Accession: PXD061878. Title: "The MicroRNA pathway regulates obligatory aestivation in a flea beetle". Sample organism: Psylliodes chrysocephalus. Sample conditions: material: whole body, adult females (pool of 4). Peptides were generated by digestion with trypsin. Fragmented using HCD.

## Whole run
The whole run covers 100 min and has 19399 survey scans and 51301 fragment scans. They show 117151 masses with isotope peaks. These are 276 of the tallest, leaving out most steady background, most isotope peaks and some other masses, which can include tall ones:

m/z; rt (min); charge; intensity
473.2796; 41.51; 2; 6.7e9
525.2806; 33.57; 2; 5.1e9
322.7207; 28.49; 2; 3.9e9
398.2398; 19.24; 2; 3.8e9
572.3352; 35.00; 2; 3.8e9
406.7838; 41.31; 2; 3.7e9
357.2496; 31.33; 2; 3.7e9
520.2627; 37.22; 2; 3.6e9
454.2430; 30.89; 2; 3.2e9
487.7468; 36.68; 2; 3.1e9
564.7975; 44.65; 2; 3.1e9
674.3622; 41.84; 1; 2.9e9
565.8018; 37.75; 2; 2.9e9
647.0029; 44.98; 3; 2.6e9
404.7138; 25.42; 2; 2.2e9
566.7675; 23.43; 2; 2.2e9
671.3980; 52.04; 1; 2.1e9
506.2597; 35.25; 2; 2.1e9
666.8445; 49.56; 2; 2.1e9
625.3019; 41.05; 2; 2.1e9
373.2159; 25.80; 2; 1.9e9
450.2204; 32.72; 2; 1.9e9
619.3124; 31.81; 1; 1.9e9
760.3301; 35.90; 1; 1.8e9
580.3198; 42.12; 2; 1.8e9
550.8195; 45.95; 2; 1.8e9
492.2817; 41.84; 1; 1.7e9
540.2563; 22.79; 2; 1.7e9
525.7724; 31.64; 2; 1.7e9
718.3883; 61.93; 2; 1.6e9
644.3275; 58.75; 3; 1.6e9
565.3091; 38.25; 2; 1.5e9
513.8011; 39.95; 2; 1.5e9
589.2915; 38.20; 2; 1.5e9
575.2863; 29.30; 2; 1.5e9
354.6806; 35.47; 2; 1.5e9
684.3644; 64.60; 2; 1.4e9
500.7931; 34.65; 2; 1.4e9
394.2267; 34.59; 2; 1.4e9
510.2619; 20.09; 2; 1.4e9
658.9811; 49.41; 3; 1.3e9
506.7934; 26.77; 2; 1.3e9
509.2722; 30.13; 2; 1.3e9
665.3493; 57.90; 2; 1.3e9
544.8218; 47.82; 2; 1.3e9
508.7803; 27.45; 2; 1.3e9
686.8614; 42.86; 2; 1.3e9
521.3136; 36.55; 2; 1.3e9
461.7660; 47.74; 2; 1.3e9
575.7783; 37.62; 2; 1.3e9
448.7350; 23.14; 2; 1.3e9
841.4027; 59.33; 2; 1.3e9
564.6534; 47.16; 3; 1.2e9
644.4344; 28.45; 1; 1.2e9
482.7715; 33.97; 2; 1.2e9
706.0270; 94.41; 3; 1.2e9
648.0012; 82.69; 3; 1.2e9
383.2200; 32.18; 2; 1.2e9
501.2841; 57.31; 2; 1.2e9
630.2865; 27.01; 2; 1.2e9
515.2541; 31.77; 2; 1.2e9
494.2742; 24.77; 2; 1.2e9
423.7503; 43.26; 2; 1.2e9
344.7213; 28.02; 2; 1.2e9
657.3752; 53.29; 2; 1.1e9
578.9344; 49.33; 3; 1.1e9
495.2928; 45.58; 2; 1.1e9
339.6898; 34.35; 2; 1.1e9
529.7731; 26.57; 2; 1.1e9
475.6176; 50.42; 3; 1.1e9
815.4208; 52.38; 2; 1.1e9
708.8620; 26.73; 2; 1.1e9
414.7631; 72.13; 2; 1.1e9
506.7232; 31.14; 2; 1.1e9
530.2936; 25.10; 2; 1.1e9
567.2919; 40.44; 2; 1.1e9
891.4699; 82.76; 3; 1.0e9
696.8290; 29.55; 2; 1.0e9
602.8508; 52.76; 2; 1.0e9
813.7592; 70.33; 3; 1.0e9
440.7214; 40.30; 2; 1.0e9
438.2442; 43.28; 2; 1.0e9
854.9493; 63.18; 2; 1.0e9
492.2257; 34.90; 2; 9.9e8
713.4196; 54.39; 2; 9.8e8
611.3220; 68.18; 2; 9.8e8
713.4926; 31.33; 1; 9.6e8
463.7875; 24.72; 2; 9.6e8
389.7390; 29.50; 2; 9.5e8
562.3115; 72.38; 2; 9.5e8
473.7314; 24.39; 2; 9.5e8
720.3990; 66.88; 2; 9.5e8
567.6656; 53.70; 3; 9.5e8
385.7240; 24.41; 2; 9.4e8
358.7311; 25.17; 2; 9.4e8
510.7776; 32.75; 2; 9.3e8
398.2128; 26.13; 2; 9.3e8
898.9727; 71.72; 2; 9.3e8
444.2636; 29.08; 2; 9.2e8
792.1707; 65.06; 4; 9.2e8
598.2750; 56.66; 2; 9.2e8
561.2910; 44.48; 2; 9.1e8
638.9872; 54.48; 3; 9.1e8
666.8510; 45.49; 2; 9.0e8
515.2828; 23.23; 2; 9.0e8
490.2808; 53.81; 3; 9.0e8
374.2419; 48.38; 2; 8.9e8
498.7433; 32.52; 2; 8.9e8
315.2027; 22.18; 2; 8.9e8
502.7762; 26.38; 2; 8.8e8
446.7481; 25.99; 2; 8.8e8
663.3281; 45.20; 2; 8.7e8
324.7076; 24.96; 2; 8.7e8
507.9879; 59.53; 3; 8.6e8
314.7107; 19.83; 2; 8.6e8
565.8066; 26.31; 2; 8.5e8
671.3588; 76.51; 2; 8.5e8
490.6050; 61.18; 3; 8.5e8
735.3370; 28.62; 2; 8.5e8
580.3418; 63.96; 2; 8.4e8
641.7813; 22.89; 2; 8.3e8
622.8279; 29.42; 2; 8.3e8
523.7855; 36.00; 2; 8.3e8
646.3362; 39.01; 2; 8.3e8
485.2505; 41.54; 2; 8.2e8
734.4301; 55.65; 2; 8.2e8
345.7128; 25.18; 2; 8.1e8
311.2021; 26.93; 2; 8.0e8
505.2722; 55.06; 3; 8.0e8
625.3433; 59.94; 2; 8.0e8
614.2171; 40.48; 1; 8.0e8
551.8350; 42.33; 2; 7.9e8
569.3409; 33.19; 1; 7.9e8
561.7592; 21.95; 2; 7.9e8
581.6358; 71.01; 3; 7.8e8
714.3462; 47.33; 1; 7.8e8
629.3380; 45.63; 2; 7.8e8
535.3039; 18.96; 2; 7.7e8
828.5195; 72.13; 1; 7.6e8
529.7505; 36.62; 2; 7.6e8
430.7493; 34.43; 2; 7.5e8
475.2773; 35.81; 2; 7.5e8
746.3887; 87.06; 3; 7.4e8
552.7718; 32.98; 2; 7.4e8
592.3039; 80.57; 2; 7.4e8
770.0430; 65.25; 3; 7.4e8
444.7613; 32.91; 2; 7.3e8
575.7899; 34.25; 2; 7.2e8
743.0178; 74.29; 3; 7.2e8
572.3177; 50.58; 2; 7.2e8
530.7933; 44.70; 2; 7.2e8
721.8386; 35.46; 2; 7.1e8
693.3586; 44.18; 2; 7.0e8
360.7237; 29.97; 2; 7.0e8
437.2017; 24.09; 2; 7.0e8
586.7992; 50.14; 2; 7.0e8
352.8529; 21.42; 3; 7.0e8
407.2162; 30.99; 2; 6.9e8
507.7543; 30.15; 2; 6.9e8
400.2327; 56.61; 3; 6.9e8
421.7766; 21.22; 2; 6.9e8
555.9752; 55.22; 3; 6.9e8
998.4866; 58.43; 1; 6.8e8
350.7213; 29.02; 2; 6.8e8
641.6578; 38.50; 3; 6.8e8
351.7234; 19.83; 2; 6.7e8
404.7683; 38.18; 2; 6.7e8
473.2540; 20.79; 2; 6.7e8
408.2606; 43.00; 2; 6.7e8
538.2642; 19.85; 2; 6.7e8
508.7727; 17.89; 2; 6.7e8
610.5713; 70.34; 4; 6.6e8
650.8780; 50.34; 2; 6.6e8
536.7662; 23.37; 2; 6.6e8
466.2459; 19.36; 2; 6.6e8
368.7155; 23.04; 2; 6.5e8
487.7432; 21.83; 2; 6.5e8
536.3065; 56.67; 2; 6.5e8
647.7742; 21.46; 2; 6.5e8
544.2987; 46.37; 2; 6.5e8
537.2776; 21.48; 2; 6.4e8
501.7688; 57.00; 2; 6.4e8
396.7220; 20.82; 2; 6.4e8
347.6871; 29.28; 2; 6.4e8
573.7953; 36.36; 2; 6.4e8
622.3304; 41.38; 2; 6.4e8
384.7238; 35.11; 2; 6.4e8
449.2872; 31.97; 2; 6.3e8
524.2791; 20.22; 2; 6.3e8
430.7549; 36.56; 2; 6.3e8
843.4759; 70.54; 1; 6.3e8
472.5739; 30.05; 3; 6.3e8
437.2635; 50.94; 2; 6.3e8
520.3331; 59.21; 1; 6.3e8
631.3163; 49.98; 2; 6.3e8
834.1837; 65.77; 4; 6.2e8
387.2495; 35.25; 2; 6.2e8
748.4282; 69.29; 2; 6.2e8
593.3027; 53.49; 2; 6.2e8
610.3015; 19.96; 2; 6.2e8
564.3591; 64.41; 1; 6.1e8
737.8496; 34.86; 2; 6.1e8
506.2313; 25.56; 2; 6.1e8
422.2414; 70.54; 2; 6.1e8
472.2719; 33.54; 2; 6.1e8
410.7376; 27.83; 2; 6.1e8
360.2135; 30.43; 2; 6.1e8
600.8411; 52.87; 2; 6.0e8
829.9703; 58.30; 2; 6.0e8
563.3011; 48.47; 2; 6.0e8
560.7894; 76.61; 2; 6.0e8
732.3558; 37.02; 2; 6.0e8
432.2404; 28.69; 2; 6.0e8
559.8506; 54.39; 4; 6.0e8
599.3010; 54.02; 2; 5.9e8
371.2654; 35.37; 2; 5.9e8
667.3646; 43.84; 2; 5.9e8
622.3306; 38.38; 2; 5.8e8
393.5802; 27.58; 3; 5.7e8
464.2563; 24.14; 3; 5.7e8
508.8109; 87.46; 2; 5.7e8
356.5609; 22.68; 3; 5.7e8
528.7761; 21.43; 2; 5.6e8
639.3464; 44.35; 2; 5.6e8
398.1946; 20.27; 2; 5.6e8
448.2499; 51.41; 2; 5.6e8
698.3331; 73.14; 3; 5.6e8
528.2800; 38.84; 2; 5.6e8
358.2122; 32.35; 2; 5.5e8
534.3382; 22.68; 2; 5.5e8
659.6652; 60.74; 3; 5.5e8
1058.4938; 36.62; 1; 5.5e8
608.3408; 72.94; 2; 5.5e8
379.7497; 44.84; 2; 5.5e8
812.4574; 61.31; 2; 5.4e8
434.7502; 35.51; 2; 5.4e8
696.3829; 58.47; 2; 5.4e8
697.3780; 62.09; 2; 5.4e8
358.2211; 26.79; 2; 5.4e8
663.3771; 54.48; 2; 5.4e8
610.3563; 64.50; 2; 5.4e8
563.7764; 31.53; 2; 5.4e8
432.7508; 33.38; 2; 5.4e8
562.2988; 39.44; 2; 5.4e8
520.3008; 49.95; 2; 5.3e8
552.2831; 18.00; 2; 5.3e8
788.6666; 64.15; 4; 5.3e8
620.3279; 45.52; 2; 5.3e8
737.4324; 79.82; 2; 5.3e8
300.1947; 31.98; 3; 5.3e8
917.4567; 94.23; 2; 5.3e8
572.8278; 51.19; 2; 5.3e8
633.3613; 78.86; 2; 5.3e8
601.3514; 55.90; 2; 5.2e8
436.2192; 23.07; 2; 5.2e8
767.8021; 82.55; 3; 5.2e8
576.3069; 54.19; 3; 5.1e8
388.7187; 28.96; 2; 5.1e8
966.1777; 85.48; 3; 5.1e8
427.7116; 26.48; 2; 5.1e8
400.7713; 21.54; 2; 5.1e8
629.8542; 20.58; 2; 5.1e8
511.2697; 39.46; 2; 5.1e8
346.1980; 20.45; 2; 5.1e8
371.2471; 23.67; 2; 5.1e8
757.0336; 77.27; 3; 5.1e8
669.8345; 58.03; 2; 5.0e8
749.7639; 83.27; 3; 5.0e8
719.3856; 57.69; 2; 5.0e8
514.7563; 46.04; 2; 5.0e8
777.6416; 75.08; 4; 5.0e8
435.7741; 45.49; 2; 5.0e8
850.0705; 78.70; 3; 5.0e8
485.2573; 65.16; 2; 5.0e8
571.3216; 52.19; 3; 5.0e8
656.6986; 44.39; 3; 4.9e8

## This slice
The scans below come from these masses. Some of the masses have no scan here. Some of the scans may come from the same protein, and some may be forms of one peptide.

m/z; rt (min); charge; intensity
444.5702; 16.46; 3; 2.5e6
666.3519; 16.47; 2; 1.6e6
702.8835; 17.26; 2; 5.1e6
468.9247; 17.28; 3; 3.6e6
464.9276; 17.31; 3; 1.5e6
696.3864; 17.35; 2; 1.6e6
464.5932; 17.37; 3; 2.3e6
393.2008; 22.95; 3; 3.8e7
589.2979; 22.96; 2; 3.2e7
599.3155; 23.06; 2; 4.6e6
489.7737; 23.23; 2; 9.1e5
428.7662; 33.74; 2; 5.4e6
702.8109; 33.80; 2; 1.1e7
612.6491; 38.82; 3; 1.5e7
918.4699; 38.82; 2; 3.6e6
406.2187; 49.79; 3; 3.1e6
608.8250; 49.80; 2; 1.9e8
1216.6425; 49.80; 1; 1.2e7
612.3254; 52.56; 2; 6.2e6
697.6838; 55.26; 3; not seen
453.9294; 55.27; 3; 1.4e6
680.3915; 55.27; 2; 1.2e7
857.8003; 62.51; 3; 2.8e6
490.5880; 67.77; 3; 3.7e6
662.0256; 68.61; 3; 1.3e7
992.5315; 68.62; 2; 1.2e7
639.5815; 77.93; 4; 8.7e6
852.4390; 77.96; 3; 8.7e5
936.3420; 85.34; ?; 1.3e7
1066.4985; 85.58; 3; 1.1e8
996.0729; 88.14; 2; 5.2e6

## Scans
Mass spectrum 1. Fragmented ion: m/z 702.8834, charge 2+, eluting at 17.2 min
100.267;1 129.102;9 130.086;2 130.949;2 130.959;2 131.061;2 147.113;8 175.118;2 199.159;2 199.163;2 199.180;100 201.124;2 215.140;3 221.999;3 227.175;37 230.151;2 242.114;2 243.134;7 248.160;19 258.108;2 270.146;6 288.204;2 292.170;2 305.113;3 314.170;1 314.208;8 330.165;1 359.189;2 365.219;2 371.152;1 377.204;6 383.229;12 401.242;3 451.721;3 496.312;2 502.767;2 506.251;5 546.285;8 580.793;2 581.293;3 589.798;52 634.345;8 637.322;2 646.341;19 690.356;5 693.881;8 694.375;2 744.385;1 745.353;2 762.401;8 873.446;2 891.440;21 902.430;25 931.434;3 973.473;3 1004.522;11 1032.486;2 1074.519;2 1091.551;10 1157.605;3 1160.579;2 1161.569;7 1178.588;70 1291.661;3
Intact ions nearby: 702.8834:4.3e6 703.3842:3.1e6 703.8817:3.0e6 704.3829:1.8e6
Best match: IISSIEQKEETK (prob. 99%)
Protein: 14-3-3 protein epsilon (PSYICH_LOCUS3145, A0A9P0CH04)
Ion assignments:
199.18 a2+
1178.59 y10+
589.80 y10++
227.18 b2+
891.44 y7+
248.16 y2+
646.34 y11++
383.23 b4-H2O+
1004.52 y8+
1091.55 y9+
129.10 y1-H2O+
147.11 y1+
762.40 y6+
546.29 y9++
314.21 b3+
634.35 y5+
693.88 prec-H2O++
243.13 int. IE
1161.57 y10-NH3+
377.20 y3+
506.25 y4+
401.24 b4+
1291.66 y11+
215.14 int. IE-CO
581.29 y10-NH3++
1157.61 b10+
1160.58 y10-H2O+
130.09 y1-NH3+
201.12 int. IS
230.15 y2-H2O+
694.38 prec-NH3++
580.79 y10-H2O++
502.77 y8++
496.31 b5-H2O+
1074.52 y9-NH3+
258.11 int. EQ
359.19 y3-H2O+
744.39 y6-H2O+
330.17 int. SIE

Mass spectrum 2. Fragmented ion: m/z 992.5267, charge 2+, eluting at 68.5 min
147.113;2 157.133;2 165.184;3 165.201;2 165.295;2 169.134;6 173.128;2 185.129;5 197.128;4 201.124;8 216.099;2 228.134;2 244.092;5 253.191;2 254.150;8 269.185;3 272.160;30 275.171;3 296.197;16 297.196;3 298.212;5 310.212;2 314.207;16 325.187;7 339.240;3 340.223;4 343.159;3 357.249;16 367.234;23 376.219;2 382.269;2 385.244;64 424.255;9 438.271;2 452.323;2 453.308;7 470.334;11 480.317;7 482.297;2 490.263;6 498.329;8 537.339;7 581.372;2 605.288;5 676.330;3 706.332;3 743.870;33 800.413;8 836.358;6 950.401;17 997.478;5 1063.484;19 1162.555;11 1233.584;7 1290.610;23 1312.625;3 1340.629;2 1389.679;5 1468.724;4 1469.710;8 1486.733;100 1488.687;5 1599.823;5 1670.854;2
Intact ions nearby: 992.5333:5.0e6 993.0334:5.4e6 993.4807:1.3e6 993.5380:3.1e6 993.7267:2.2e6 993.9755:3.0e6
Best match: ISLALPVGAVINC(+57.02)ADNTGAK (prob. 99%)
Protein: Large ribosomal subunit protein uL14 (PSYICH_LOCUS8605, A0A9P0D0Y4)
Ion assignments:
1486.73 y15+
385.24 b4+
743.87 y15++
272.16 int. SLA
1290.61 y13+
367.23 b4-H2O+
1063.48 y10+
950.40 y9+
296.20 b3-H2O+
357.25 a4+
314.21 b3+
470.33 a5+
1162.56 y11+
424.26 int. PVGAV
201.12 b2+
498.33 b5+
1469.71 y15-NH3+
800.41 y16++
254.15 int. PVG
480.32 b5-H2O+
1233.58 y12+
325.19 int. PVGA
537.34 int. PVGAVI
836.36 y8+
169.13 int. PV-CO
490.26 y5+
1389.68 y14+
1599.82 y16+
298.21 int. LAL
185.13 int. LA
605.29 y6+
1468.72 y15-H2O+
197.13 int. PV
676.33 y7+
275.17 y3+
173.13 a2+
147.11 y1+
216.10 int. NT
228.13 int. IN
310.21 int. LPV
376.22 y4+
1670.85 y17+
157.13 int. LA-CO

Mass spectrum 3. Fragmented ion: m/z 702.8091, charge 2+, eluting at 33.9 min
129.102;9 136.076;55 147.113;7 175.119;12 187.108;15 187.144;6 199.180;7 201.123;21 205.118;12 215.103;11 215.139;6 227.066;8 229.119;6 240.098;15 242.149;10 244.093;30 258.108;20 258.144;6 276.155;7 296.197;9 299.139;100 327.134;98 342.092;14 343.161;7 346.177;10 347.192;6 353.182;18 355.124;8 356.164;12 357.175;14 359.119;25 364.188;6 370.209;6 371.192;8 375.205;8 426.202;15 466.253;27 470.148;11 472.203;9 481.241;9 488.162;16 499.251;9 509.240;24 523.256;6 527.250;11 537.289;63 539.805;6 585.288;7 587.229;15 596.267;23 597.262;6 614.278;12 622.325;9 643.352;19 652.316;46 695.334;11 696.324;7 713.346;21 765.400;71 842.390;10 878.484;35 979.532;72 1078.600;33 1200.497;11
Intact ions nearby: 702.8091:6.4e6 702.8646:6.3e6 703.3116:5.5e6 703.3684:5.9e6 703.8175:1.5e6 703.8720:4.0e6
Best match: EQLQDVEDQDVS (prob. 99%)
Protein: 14-3-3 protein epsilon (PSYICH_LOCUS3145, A0A9P0CH04)
Ion assignments:
596.27 b5-H2O+
713.35 b6+
258.11 b2+
353.18 b3-H2O+
187.11 y2-H2O+
240.10 b2-H2O+
614.28 b5+
205.12 y2+
695.33 b6-H2O+
1200.50 b10+
842.39 b7+
499.25 b4+
481.24 b4-H2O+
371.19 b3+
696.32 b6-NH3+
Probably co-isolated: YYVTIIDAPGHR [z=2] - y1+ 175.12, b2+ 327.13, b3+ 426.20, y4+ 466.25, b4+ 527.25, y5+ 537.29, y6+ 652.32, y7+ 765.40, y8+ 878.48, y9+ 979.53, y10+ 1078.60

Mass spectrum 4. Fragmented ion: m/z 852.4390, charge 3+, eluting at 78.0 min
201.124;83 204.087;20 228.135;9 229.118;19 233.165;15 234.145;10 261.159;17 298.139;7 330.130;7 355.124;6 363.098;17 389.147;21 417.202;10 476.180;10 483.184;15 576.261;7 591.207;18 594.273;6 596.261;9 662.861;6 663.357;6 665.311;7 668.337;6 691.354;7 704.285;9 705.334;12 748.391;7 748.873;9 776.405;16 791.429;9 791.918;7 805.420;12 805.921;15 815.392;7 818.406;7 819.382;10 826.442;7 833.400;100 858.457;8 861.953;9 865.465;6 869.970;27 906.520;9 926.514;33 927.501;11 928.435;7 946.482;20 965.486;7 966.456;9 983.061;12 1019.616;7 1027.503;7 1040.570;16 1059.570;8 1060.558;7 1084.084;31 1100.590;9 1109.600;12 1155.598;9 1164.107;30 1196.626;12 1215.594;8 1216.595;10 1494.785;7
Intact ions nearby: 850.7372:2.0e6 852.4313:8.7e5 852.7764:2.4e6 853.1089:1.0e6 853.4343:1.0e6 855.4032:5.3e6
Best match: DIC(+57.02)SDILSVLDKHLIPAASSGESK (prob. 99%)
Protein: 14-3-3 protein epsilon (PSYICH_LOCUS3145, A0A9P0CH04)
Ion assignments:
833.40 y9+
201.12 a2+
926.51 y18++
1084.08 y21++
1164.11 y22++
869.97 y17++
389.15 b3+
946.48 y10+
229.12 b2+
591.21 b5+
363.10 int. C(+57.02)SD
776.41 y22+++
1040.57 y20++
805.92 b14++ isotope
983.06 y19++
805.42 b14++
1196.63 y12+
476.18 b4+
234.15 y2+
417.20 y9++
704.29 b6+
748.87 b13++
861.95 b15++
1155.60 y22-NH3++
1059.57 y11+
815.39 y9-H2O+
576.26 y6-H2O+
665.31 y7+
663.36 y13++ isotope
662.86 y13++
594.27 y6+

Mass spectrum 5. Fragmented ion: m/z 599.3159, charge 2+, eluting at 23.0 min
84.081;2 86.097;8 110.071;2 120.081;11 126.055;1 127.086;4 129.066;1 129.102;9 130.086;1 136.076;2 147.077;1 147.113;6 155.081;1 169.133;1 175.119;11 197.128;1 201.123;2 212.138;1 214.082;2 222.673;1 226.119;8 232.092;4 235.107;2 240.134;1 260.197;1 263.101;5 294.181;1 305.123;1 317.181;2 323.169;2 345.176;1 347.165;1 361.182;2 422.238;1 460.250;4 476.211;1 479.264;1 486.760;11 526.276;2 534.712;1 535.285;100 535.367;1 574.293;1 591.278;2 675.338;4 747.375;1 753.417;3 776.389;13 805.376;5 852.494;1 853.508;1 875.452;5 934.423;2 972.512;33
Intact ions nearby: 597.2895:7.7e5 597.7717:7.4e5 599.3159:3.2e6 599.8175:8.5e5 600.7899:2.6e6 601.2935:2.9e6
Best match: AGPPVTTNIGDR (prob. 99%)
Protein: EamA domain-containing protein (PSYICH_LOCUS15324, A0A9P0D5E2)
Ion assignments:
535.29 y10++
972.51 y9+
776.39 y7+
486.76 y9++
175.12 y1+
86.10 immonium L/I
226.12 b3+
875.45 y8+
675.34 y6+
460.25 y4+
127.09 int. GP-CO
323.17 b4+
201.12 int. VT
526.28 y10-H2O++
422.24 b5+
155.08 int. GP
169.13 int. PV-CO
574.29 y5+
294.18 int. PPV
347.17 y3+
197.13 int. PV
129.07 b2+

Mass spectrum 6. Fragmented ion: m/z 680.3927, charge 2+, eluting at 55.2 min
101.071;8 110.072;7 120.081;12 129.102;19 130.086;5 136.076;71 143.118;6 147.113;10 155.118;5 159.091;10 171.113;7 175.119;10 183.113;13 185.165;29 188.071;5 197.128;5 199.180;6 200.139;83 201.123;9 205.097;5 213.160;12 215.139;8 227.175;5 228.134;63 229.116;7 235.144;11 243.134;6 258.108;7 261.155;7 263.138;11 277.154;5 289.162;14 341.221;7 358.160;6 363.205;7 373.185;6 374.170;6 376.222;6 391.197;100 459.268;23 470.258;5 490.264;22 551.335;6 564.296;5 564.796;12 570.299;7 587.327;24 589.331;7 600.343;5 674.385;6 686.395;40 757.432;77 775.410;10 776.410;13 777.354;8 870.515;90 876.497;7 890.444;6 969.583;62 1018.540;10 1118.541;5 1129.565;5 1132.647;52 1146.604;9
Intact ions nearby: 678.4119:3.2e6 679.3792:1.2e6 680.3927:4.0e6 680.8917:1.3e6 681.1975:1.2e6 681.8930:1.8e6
Best match: NLYVIAVQGIGGR (prob. 99%)
Protein: Large ribosomal subunit protein uL14 (PSYICH_LOCUS8605, A0A9P0D0Y4)
Ion assignments:
391.20 b3+
870.52 y9+
200.14 a2+
757.43 y8+
136.08 immonium Y
228.13 b2+
969.58 y10+
1132.65 y11+
686.40 y7+
185.17 int. VI-CO
587.33 y6+
459.27 y5+
490.26 b4+
289.16 y3+
213.16 int. VI
263.14 int. YV
235.14 int. YV-CO
175.12 y1+
101.07 immonium Q
570.30 y6-NH3+
171.11 int. AV
363.21 a3+
674.39 b6+
143.12 int. AV-CO
376.22 int. LYV
374.17 b3-NH3+
373.19 b3-H2O+
277.15 int. LY

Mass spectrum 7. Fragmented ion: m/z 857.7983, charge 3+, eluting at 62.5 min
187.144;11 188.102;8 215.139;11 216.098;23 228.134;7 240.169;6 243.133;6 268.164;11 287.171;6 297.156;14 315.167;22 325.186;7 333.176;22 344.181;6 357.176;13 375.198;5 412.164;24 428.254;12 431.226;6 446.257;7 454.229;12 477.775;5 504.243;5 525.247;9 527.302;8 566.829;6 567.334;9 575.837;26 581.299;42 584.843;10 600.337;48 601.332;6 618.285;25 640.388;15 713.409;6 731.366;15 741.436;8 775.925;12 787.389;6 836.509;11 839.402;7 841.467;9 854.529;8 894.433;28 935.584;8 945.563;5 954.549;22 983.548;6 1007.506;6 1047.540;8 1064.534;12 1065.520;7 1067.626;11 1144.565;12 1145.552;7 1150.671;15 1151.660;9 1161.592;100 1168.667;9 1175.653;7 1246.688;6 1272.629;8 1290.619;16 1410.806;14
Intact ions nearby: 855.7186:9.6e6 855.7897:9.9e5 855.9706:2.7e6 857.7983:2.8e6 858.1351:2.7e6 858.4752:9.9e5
Best match: NTVIKPGMIITIEPGIYINENNK (prob. 99%)
Protein: Aminopeptidase P N-terminal domain-containing protein (PSYICH_LOCUS7336, A0A9P0GC59)
Ion assignments:
1161.59 y10+
581.30 y10++
894.43 y7+
575.84 b11-H2O++
618.29 y5+
216.10 b2+
954.55 b9+
315.17 b3+
1290.62 y11+
1150.67 b11-H2O+
731.37 y6+
1410.81 b13+
297.16 b3-H2O+
357.18 y6-H2O++
1064.53 y9+
1144.57 y10-NH3+
428.25 b4+
187.14 int. IT-CO
1067.63 b10+
215.14 int. IT
268.16 int. PGI
584.84 b11++
1168.67 b11+
841.47 b8+
1151.66 b11-NH3+
1272.63 y11-H2O+
188.10 y3++
228.13 int. IN
431.23 int. PGIY
243.13 int. IE
1007.51 y8+
287.17 a3+
344.18 int. TIE
504.24 y4+
375.20 y3+
477.78 b9++

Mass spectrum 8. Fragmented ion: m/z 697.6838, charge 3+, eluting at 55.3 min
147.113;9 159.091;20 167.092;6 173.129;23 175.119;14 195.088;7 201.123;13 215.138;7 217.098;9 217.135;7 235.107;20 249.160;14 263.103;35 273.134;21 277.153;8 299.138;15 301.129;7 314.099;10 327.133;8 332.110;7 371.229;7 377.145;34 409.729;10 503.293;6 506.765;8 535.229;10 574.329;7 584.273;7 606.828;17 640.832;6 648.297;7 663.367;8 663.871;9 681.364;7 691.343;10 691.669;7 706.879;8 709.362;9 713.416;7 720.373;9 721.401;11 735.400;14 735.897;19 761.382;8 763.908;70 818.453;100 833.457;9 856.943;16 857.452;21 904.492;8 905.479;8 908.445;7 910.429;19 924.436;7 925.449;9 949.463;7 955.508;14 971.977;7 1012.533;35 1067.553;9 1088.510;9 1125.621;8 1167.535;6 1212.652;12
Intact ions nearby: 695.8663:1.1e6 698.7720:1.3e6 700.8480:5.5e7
Best match: unknown

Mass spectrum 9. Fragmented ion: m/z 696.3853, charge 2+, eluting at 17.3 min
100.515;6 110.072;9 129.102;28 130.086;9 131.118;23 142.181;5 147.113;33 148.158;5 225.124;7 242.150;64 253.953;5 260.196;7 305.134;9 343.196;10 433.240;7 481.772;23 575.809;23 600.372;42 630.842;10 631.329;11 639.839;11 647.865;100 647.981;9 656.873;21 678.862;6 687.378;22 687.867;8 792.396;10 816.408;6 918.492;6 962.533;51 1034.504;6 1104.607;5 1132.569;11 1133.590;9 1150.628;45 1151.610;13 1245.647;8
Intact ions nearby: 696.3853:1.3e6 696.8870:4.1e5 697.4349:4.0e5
Best match: IQTSPHQPSGVIK (prob. 99%)
Protein: Endopolygalacturonase (PSYICH_LOCUS5988, A0A9P0GBQ8)
Ion assignments:
242.15 b2+
962.53 y9+
1150.63 y11+
600.37 y6+
147.11 y1+
129.10 y1-H2O+
575.81 y11++
481.77 y9++
687.38 prec-H2O++
639.84 y12++
631.33 y12-NH3++
1132.57 b11+
343.20 b3+
792.40 b7+
630.84 y12-H2O++
110.07 immonium H
1133.59 y11-NH3+
130.09 y1-NH3+
687.87 prec-NH3++
1245.65 b12+
225.12 b2-NH3+
260.20 y2+
433.24 y8++

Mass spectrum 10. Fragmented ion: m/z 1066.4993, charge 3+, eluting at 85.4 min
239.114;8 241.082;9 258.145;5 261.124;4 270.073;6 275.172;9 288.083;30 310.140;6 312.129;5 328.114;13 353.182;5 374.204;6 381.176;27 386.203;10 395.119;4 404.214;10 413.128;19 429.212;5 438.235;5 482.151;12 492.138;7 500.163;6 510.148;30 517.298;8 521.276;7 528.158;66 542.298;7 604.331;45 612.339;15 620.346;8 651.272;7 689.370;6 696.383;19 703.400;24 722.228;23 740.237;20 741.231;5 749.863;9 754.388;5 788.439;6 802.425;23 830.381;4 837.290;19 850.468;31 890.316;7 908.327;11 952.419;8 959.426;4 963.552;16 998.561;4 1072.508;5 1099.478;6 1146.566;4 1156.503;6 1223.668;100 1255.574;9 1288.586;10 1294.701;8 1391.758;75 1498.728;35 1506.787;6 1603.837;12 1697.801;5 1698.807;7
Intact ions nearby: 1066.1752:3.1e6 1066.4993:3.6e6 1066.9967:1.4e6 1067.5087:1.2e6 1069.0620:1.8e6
Best match: THPEDAPGFFGVN(+0.98)QSLPISELENFMGSFK selected as M+1 (prob. 50%); THPEDAPGFFGVNQSLPISELENFMGSFK selected as M+2 (prob. 25%); THPEDAPGFFGVNQ(+0.98)SLPISELENFMGSFK selected as M+1 (prob. 15%)
Protein: Aminopeptidase P N-terminal domain-containing protein (PSYICH_LOCUS7336, A0A9P0GC59)
Ion assignments for the leading candidate:
1498.73 y13+
1288.59 y11+
1255.57 b12+
749.86 y13++
952.42 b9+
239.11 b2+
651.27 b6+
1099.48 b10+
1156.50 b11+
438.24 y4+
1072.51 y9+
830.38 y7+
959.43 y8+

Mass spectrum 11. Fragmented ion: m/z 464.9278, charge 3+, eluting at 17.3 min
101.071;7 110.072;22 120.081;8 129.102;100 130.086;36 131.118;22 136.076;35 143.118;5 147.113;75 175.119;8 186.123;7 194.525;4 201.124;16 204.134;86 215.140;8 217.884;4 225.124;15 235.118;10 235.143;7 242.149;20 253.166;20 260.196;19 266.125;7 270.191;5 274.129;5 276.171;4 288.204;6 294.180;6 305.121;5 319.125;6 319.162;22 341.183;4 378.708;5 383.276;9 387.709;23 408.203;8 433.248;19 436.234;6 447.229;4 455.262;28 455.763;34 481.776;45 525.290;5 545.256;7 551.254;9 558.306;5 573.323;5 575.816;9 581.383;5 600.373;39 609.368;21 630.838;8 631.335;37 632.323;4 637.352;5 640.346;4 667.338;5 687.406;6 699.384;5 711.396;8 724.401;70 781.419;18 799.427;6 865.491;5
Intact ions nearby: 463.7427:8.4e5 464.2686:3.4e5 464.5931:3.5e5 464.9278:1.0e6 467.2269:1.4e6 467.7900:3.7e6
Best match: IQTSPHQPSGVIK selected as M+1 (prob. 99%)
Protein: Endopolygalacturonase (PSYICH_LOCUS5988, A0A9P0GBQ8)
Ion assignments:
129.10 y1-H2O+
147.11 y1+
481.78 y9++
600.37 y6+
631.34 y12-NH3++
130.09 y1-NH3+
110.07 immonium H
242.15 b2+
260.20 y2+
433.25 y8++
225.12 b2-NH3+
575.82 y11++
711.40 y7-NH3+
630.84 y12-H2O++
101.07 immonium Q
525.29 y10++
865.49 y8+
341.18 int. PSGV

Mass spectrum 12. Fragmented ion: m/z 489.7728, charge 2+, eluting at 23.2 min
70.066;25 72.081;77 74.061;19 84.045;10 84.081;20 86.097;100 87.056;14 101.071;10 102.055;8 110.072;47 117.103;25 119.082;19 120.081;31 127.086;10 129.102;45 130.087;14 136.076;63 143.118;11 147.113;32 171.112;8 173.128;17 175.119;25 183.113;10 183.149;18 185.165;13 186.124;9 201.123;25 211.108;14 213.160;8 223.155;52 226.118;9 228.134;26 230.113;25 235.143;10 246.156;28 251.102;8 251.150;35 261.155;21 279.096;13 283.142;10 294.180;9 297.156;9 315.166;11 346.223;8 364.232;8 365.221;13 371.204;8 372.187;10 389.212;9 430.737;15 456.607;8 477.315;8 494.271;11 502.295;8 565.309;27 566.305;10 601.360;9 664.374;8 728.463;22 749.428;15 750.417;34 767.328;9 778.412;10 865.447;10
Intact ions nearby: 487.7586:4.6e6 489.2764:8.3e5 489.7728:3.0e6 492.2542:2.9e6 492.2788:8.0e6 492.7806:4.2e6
Best match: ISNVAGYVR (prob. 95%)
Protein: Aminoacylase (PSYICH_LOCUS15209, A0A9P0GIN1)
Ion assignments:
86.10 immonium L/I
72.08 immonium V
136.08 immonium Y
565.31 y5+
228.13 int. VAG
175.12 y1+
201.12 b2+
173.13 a2+
87.06 immonium N
494.27 y4+
315.17 b3+
778.41 y7+
372.19 int. SNVA
865.45 y8+
183.11 b2-H2O+
297.16 b3-H2O+
664.37 y6+

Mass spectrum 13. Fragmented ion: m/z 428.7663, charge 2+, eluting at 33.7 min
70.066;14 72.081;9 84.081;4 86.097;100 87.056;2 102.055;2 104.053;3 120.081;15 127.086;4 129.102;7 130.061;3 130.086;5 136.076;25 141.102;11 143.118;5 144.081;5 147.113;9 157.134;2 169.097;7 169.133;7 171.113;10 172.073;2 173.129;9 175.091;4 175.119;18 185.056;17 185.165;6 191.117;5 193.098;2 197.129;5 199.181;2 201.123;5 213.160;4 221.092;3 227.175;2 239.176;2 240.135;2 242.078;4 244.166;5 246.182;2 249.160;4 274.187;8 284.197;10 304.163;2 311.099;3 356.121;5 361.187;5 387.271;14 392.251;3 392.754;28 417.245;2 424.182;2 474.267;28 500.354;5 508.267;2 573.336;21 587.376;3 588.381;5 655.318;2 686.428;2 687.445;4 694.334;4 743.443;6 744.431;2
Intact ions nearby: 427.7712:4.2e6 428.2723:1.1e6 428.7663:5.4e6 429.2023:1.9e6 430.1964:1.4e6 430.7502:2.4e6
Best match: LGIVGIER (prob. 99%)
Protein: Vacuolar protein-sorting-associated protein 36 (PSYICH_LOCUS7419, A0A9P0CZJ2)
Ion assignments:
86.10 immonium L/I
474.27 y4+
573.34 y5+
175.12 y1+
284.20 b3+
171.11 b2+
72.08 immonium V
185.17 int. IV-CO
743.44 y7+
143.12 a2+
213.16 int. IV
304.16 y2+
417.25 y3+
102.06 immonium E

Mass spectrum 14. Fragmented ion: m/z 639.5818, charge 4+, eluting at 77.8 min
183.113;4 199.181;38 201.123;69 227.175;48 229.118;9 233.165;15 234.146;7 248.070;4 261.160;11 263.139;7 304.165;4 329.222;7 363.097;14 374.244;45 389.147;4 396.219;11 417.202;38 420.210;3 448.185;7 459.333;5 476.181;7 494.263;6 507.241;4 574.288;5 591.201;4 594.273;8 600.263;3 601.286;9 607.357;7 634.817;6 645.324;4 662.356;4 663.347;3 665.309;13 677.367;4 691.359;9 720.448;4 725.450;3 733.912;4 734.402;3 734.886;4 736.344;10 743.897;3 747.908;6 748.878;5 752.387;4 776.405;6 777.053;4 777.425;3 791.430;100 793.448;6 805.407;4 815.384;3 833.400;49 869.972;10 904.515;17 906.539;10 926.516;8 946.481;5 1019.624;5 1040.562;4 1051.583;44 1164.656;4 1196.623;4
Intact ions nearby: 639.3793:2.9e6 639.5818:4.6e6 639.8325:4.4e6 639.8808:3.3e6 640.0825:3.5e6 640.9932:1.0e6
Same neutral mass as scan 4, in a different charge state and at about the same time. Recurring here: scan 4's y9+, y9++, y10+, y12+, y17++, y18++, y20++ and y22+++.
Best match: DIC(+57.02)SDILSVLDKHLIPAASSGESK (prob. 99%)
Protein: 14-3-3 protein epsilon (PSYICH_LOCUS3145, A0A9P0CH04)
Ion assignments:
201.12 a2+
833.40 y9+
417.20 y9++
363.10 int. C(+57.02)SD
665.31 y7+
736.34 y8+
869.97 y17++
229.12 b2+
926.52 y18++
594.27 y6+
448.19 a4+
476.18 b4+
234.15 y2+
776.41 y22+++
946.48 y10+
748.88 b13++
389.15 b3+
507.24 y5+
1196.62 y12+
591.20 b5+
1040.56 y20++
805.41 b14++
815.38 y9-H2O+
420.21 y4+

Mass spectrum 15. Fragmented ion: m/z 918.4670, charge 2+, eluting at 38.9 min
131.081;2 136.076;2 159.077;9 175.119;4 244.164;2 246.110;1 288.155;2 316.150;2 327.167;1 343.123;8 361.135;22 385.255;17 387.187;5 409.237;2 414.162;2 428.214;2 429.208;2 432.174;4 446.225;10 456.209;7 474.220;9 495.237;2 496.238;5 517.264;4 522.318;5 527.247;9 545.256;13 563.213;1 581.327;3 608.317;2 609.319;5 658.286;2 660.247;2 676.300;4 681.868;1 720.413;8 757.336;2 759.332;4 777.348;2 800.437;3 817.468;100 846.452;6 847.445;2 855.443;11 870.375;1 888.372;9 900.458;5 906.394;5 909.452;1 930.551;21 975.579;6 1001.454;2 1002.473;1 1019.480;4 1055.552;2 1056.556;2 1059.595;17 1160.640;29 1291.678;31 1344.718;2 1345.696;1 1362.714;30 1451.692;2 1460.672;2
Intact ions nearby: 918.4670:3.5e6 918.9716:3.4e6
Best match: SASDIAMTELPPTHPIR (prob. 99%)
Protein: 14-3-3 protein epsilon (PSYICH_LOCUS3145, A0A9P0CH04)
Ion assignments:
817.47 y7+
1291.68 y11+
1362.71 y12+
1160.64 y10+
361.14 b4+
930.55 y8+
385.26 y3+
1059.60 y9+
545.26 b6+
446.23 a5+
527.25 b6-H2O+
159.08 b2+
888.37 b9-H2O+
474.22 b5+
343.12 b4-H2O+
720.41 y6+
456.21 b5-H2O+
522.32 y4+
387.19 int. ASDI
906.39 b9+
676.30 b7+
175.12 y1+
517.26 a6+
1019.48 b10+
759.33 b8-H2O+
800.44 y7-NH3+
777.35 b8+
316.15 int. SDI
658.29 b7-H2O+
1001.45 b10-H2O+
1344.72 y12-H2O+
131.08 a2+
1451.69 b14+
246.11 b3+
681.87 y12++
1345.70 y12-NH3+
909.45 prec-H2O++

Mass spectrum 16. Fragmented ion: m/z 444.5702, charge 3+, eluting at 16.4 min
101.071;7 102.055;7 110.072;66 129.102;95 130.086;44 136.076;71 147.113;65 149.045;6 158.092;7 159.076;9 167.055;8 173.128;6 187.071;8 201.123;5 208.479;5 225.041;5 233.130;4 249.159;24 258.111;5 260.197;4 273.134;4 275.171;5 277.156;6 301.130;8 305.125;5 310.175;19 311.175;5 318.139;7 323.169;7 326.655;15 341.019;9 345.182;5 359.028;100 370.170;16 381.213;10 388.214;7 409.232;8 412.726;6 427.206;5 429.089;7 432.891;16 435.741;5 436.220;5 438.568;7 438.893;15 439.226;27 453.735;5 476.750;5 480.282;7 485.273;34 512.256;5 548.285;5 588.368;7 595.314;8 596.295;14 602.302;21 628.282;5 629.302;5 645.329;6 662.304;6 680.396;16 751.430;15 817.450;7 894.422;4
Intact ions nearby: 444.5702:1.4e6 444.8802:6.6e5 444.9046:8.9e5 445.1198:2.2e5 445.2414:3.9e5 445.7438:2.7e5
Best match: KDAAEHSLVAYK (prob. 99%)
Protein: 14-3-3 protein epsilon (PSYICH_LOCUS3145, A0A9P0CH04)
Ion assignments:
129.10 y1-H2O+
136.08 immonium Y
110.07 immonium H
147.11 y1+
130.09 y1-NH3+
602.30 y11++
310.18 y2+
370.17 b7++
680.40 y6+
326.66 b6++
438.89 prec-NH3+++
381.21 y3+
159.08 int. DA-CO
187.07 int. DA
409.23 y7++
817.45 y7+
318.14 b6-NH3++
102.06 immonium E
480.28 y4+
438.57 prec-H2O+++
173.13 int. SL-CO
201.12 int. SL

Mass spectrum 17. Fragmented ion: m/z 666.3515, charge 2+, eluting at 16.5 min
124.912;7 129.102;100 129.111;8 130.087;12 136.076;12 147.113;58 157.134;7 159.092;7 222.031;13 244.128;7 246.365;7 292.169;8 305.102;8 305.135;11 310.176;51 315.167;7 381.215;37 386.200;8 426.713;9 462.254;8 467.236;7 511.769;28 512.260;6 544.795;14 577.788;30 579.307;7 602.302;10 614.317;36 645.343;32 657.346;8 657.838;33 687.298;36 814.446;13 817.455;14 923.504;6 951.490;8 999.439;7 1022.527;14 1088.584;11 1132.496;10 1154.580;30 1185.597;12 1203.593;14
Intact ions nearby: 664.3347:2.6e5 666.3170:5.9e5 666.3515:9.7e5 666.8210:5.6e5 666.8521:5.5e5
The same neutral mass as scan 16, in a different charge state and at about the same time. Shared peaks include that scan's y1+, y2+, y3+, y7+ and y11++.
Best match: KDAAEHSLVAYK (prob. 99%)
Protein: 14-3-3 protein epsilon (PSYICH_LOCUS3145, A0A9P0CH04)
Ion assignments:
129.10 y1-H2O+
147.11 y1+
310.18 y2+
381.22 y3+
657.84 prec-NH3++
511.77 b10++
544.80 y10++
1022.53 b10+
817.46 y7+
1203.59 y11+
130.09 y1-NH3+
136.08 immonium Y
1185.60 b11+
1088.58 y10+
602.30 y11++
426.71 b8++
657.35 prec-H2O++
386.20 b4+
951.49 b9+
315.17 b3+
244.13 b2+
467.24 b9-H2O++

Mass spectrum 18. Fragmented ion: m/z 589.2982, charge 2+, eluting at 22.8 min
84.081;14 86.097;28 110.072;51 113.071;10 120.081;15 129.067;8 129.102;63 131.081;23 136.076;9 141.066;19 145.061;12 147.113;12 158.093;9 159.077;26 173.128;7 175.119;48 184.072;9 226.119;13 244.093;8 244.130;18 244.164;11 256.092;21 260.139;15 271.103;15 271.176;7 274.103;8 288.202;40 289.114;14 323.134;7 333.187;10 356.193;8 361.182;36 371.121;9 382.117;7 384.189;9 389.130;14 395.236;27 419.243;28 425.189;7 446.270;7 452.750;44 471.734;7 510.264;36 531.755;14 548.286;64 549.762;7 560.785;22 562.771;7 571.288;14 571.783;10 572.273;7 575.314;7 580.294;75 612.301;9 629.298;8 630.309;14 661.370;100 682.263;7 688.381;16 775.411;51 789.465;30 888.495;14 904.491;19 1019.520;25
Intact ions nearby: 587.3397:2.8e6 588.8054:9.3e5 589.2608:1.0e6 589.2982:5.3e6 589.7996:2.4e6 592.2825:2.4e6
Best match: GTDDKLEMIR (prob. 99%)
Protein: 14-3-3 protein epsilon (PSYICH_LOCUS3145, A0A9P0CH04)
Ion assignments:
661.37 y5+
580.29 prec-H2O++
548.29 y4+
175.12 y1+
452.75 y7++
288.20 y2+
510.26 y8++
789.47 y6+
419.24 y3+
86.10 immonium L/I
395.24 y6++
159.08 b2+
1019.52 y8+
131.08 a2+
560.79 y9++
256.09 b3-H2O+
141.07 b2-H2O+
904.49 y7+
244.13 int. DK
389.13 b4+
84.08 immonium K-NH3
630.31 b6+
371.12 b4-H2O+
158.09 y1-NH3+
612.30 b6-H2O+
274.10 b3+
271.18 y2-NH3+
Probably co-isolated: GSGSISSGFHLK [z=2] - b2+ 145.06, y1+ 147.11, b4+ 289.11, y6+ 688.38, y7+ 775.41, y8+ 888.50

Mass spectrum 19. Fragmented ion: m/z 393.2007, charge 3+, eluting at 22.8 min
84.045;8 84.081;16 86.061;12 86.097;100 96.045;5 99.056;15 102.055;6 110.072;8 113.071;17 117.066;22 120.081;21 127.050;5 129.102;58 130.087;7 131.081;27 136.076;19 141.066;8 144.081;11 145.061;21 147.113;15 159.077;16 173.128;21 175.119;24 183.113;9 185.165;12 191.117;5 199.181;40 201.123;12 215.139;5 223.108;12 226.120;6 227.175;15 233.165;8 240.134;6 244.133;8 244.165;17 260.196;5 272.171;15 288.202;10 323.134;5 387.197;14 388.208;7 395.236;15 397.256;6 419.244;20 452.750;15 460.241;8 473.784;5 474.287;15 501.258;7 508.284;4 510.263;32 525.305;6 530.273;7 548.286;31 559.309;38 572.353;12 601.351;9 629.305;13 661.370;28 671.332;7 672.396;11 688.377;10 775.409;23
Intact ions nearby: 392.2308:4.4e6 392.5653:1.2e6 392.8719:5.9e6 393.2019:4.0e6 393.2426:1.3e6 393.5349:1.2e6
The same neutral mass as scan 18, at another charge and at about the same time. Recurring here: that scan's y1+, y2+, y3+, y4+, y5+, y6++, y7++ and y8++.
Best match: GTDDKLEMIR (prob. 99%)
Protein: 14-3-3 protein epsilon (PSYICH_LOCUS3145, A0A9P0CH04)
Ion assignments:
86.10 immonium L/I
510.26 y8++
548.29 y4+
661.37 y5+
131.08 a2+
175.12 y1+
419.24 y3+
159.08 b2+
84.08 immonium K-NH3
452.75 y7++
395.24 y6++
387.20 prec-H2O+++
288.20 y2+
141.07 b2-H2O+
84.05 immonium E-H2O
530.27 y4-H2O+
501.26 y8-H2O++
102.06 immonium E

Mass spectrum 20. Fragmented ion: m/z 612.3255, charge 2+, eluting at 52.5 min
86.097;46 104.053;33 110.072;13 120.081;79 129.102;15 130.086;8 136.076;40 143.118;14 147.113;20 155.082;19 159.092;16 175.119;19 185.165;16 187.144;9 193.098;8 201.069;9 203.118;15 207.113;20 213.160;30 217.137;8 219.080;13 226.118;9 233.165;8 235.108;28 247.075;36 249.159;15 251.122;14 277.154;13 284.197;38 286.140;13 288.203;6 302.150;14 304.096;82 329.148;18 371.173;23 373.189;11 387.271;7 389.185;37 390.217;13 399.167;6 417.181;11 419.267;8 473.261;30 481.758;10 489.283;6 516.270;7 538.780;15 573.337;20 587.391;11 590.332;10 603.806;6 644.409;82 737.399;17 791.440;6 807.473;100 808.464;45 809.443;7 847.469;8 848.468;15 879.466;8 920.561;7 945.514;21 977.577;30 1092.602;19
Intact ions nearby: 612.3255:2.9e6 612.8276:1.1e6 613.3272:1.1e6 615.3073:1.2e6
Best match: MDGLYGSIVIR (prob. 99%)
Protein: Laccase 2 (PSYICH_LOCUS2118, A0A9P0CHY9)
Ion assignments:
807.47 y7+
644.41 y6+
304.10 b3+
86.10 immonium L/I
136.08 immonium Y
389.19 a4+
247.08 b2+
104.05 immonium M
977.58 y9+
213.16 int. IV
175.12 y1+
1092.60 y10+
185.17 int. IV-CO
249.16 int. LY-CO
219.08 a2+
286.14 int. DGL
277.15 int. LY
587.39 y5+
417.18 b4+
387.27 y3+
920.56 y8+
288.20 y2+
399.17 b4-H2O+

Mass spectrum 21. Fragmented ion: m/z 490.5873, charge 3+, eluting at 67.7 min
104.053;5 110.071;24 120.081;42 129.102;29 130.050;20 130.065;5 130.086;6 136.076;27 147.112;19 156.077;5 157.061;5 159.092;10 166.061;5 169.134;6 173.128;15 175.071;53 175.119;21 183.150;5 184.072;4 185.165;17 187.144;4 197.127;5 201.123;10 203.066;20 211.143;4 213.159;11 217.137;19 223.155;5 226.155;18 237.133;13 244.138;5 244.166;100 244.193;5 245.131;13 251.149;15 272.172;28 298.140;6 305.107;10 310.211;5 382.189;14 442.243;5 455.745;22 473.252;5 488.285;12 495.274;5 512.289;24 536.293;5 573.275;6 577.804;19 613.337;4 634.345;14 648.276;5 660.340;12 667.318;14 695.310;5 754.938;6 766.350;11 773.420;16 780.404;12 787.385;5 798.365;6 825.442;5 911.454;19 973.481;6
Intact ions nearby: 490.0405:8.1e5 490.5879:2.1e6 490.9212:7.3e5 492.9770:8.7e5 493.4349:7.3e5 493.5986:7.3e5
Best match: DSLMLHLGDMIPK (prob. 99%)
Protein: Signal recognition particle 19 kDa protein (PSYICH_LOCUS12525, A0A9P0GEE2)
Ion assignments:
244.17 y2+
175.07 a2+
129.10 y1-H2O+
512.29 y9++
110.07 immonium H
455.75 y8++
203.07 b2+
577.80 y10++
147.11 y1+
217.14 int. LM-CO
226.16 y2-H2O+
773.42 y7+
173.13 int. SL-CO
251.15 int. LH
634.35 y11++
382.19 int. MLH
245.13 int. LM
660.34 y6+
488.29 y4+
201.12 int. SL
130.09 y1-NH3+
298.14 b3-H2O+
104.05 immonium M
183.15 int. IP-CO
495.27 int. LMLH
223.16 int. LH-CO
211.14 int. IP

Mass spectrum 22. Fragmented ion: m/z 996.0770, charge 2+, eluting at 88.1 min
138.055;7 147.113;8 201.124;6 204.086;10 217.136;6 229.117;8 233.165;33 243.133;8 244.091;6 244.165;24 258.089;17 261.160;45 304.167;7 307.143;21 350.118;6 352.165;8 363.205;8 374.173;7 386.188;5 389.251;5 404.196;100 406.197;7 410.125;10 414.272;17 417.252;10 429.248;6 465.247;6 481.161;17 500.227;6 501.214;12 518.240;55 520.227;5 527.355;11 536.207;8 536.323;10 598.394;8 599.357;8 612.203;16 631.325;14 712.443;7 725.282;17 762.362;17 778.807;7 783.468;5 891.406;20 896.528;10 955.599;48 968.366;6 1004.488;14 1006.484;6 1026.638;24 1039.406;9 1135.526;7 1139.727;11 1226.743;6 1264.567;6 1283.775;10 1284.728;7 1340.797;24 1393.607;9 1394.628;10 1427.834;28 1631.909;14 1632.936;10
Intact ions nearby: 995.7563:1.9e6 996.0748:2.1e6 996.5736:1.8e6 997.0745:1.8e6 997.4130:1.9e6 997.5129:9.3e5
Best match: FLVGFSGGSLAPFLALGLPK (prob. 75%)
Ion assignments:
955.60 y9+
261.16 b2+
233.17 a2+
1427.83 y15+
244.17 y2+
1026.64 y10+
1340.80 y14+
414.27 y4+
1631.91 y17+
527.36 y5+
1139.73 y11+
1283.78 y13+
417.25 b4+
598.39 y6+
599.36 int. PFLALG
147.11 y1+
304.17 int. VGF
429.25 int. LAPF
1226.74 y12+

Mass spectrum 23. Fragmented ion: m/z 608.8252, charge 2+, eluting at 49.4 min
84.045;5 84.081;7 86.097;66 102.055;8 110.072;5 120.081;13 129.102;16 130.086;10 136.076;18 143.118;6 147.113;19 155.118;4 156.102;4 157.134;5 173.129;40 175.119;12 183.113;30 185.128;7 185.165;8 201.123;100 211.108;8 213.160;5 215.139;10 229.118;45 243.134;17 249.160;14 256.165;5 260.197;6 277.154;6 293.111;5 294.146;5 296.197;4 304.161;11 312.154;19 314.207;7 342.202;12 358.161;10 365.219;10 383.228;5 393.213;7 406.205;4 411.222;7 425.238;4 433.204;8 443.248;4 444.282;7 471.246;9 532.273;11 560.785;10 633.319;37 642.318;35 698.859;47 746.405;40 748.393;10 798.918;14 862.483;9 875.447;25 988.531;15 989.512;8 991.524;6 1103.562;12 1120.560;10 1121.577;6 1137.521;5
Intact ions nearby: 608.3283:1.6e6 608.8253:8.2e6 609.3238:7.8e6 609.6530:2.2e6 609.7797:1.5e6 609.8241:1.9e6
Best match: LDLELTVEER (prob. 99%)
Protein: 14-3-3 protein epsilon (PSYICH_LOCUS3145, A0A9P0CH04)
Ion assignments:
201.12 a2+
86.10 immonium L/I
229.12 b2+
746.41 y6+
633.32 y5+
875.45 y7+
243.13 int. LE
988.53 y8+
1103.56 y9+
342.20 b3+
175.12 y1+
532.27 y4+
304.16 y2+
215.14 int. LT
358.16 int. DLE
471.25 b4+
433.20 y3+
211.11 b2-H2O+
102.06 immonium E
314.21 a3+
84.05 immonium E-H2O
443.25 a4+

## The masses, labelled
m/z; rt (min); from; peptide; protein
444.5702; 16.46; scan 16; KDAAEHSLVAYK; 14-3-3 protein epsilon (A0A9P0CH04)
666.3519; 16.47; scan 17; KDAAEHSLVAYK; 14-3-3 protein epsilon (A0A9P0CH04)
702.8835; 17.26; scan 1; IISSIEQKEETK; 14-3-3 protein epsilon (A0A9P0CH04)
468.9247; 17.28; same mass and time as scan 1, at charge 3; IISSIEQKEETK; 14-3-3 protein epsilon (A0A9P0CH04)
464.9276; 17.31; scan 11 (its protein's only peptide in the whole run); IQTSPHQPSGVIK selected as M+1; Endopolygalacturonase (A0A9P0GBQ8) (rests on one peptide)
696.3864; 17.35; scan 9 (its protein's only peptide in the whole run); IQTSPHQPSGVIK; Endopolygalacturonase (A0A9P0GBQ8) (rests on one peptide)
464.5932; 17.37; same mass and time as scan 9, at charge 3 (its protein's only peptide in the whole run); IQTSPHQPSGVIK; Endopolygalacturonase (A0A9P0GBQ8) (rests on one peptide)
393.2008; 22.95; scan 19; GTDDKLEMIR; 14-3-3 protein epsilon (A0A9P0CH04)
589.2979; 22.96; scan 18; GTDDKLEMIR; 14-3-3 protein epsilon (A0A9P0CH04)
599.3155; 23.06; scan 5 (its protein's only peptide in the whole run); AGPPVTTNIGDR; EamA domain-containing protein (A0A9P0D5E2) (rests on one peptide)
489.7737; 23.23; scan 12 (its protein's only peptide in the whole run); ISNVAGYVR; Aminoacylase (A0A9P0GIN1) (rests on one peptide)
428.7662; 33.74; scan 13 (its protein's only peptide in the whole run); LGIVGIER; Vacuolar protein-sorting-associated protein 36 (A0A9P0CZJ2) (rests on one peptide)
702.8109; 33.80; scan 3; EQLQDVEDQDVS; 14-3-3 protein epsilon (A0A9P0CH04)
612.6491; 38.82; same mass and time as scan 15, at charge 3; SASDIAMTELPPTHPIR; 14-3-3 protein epsilon (A0A9P0CH04)
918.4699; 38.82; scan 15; SASDIAMTELPPTHPIR; 14-3-3 protein epsilon (A0A9P0CH04)
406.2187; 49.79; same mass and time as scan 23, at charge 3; LDLELTVEER; 14-3-3 protein epsilon (A0A9P0CH04)
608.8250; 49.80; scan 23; LDLELTVEER; 14-3-3 protein epsilon (A0A9P0CH04)
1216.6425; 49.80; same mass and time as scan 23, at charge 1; LDLELTVEER; 14-3-3 protein epsilon (A0A9P0CH04)
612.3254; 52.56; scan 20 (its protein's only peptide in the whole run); MDGLYGSIVIR; Laccase 2 (A0A9P0CHY9) (rests on one peptide)
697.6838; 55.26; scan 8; unlabelled; -
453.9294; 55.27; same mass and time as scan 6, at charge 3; NLYVIAVQGIGGR; Large ribosomal subunit protein uL14 (A0A9P0D0Y4)
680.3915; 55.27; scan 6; NLYVIAVQGIGGR; Large ribosomal subunit protein uL14 (A0A9P0D0Y4)
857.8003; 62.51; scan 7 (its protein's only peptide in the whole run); NTVIKPGMIITIEPGIYINENNK; Aminopeptidase P N-terminal domain-containing protein (A0A9P0GC59) (rests on one peptide)
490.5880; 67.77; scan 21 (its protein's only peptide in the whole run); DSLMLHLGDMIPK; Signal recognition particle 19 kDa protein (A0A9P0GEE2) (rests on one peptide)
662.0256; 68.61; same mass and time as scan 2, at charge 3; ISLALPVGAVINC(+57.02)ADNTGAK; Large ribosomal subunit protein uL14 (A0A9P0D0Y4)
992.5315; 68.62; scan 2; ISLALPVGAVINC(+57.02)ADNTGAK; Large ribosomal subunit protein uL14 (A0A9P0D0Y4)
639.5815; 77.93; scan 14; DIC(+57.02)SDILSVLDKHLIPAASSGESK; 14-3-3 protein epsilon (A0A9P0CH04)
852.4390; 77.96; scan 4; DIC(+57.02)SDILSVLDKHLIPAASSGESK; 14-3-3 protein epsilon (A0A9P0CH04)
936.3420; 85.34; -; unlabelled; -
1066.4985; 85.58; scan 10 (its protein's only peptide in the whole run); THPEDAPGFFGVN(+0.98)QSLPISELENFMGSFK selected as M+1 (uncertain); Aminopeptidase P N-terminal domain-containing protein (A0A9P0GC59) (rests on one peptide)
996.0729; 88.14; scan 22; FLVGFSGGSLAPFLALGLPK (uncertain); -

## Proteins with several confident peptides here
- Scans 1, 3, 4, 14, 15, 16, 17, 18, 19 and 23: 7 peptides of 14-3-3 protein epsilon (PSYICH_LOCUS3145, A0A9P0CH04). These scans cover residues 33-42, 62-83, 95-118, 142-170 and 245-256 of its 256 residues.
- Scans 2 and 6: 2 peptides of Large ribosomal subunit protein uL14 (PSYICH_LOCUS8605, A0A9P0D0Y4). These scans cover residues 12-44 of its 132 residues.
- Scans 7 and 10: 2 peptides of Aminopeptidase P N-terminal domain-containing protein (PSYICH_LOCUS7336, A0A9P0GC59). These scans cover residues 159-187 and 430-452 of its 501 residues.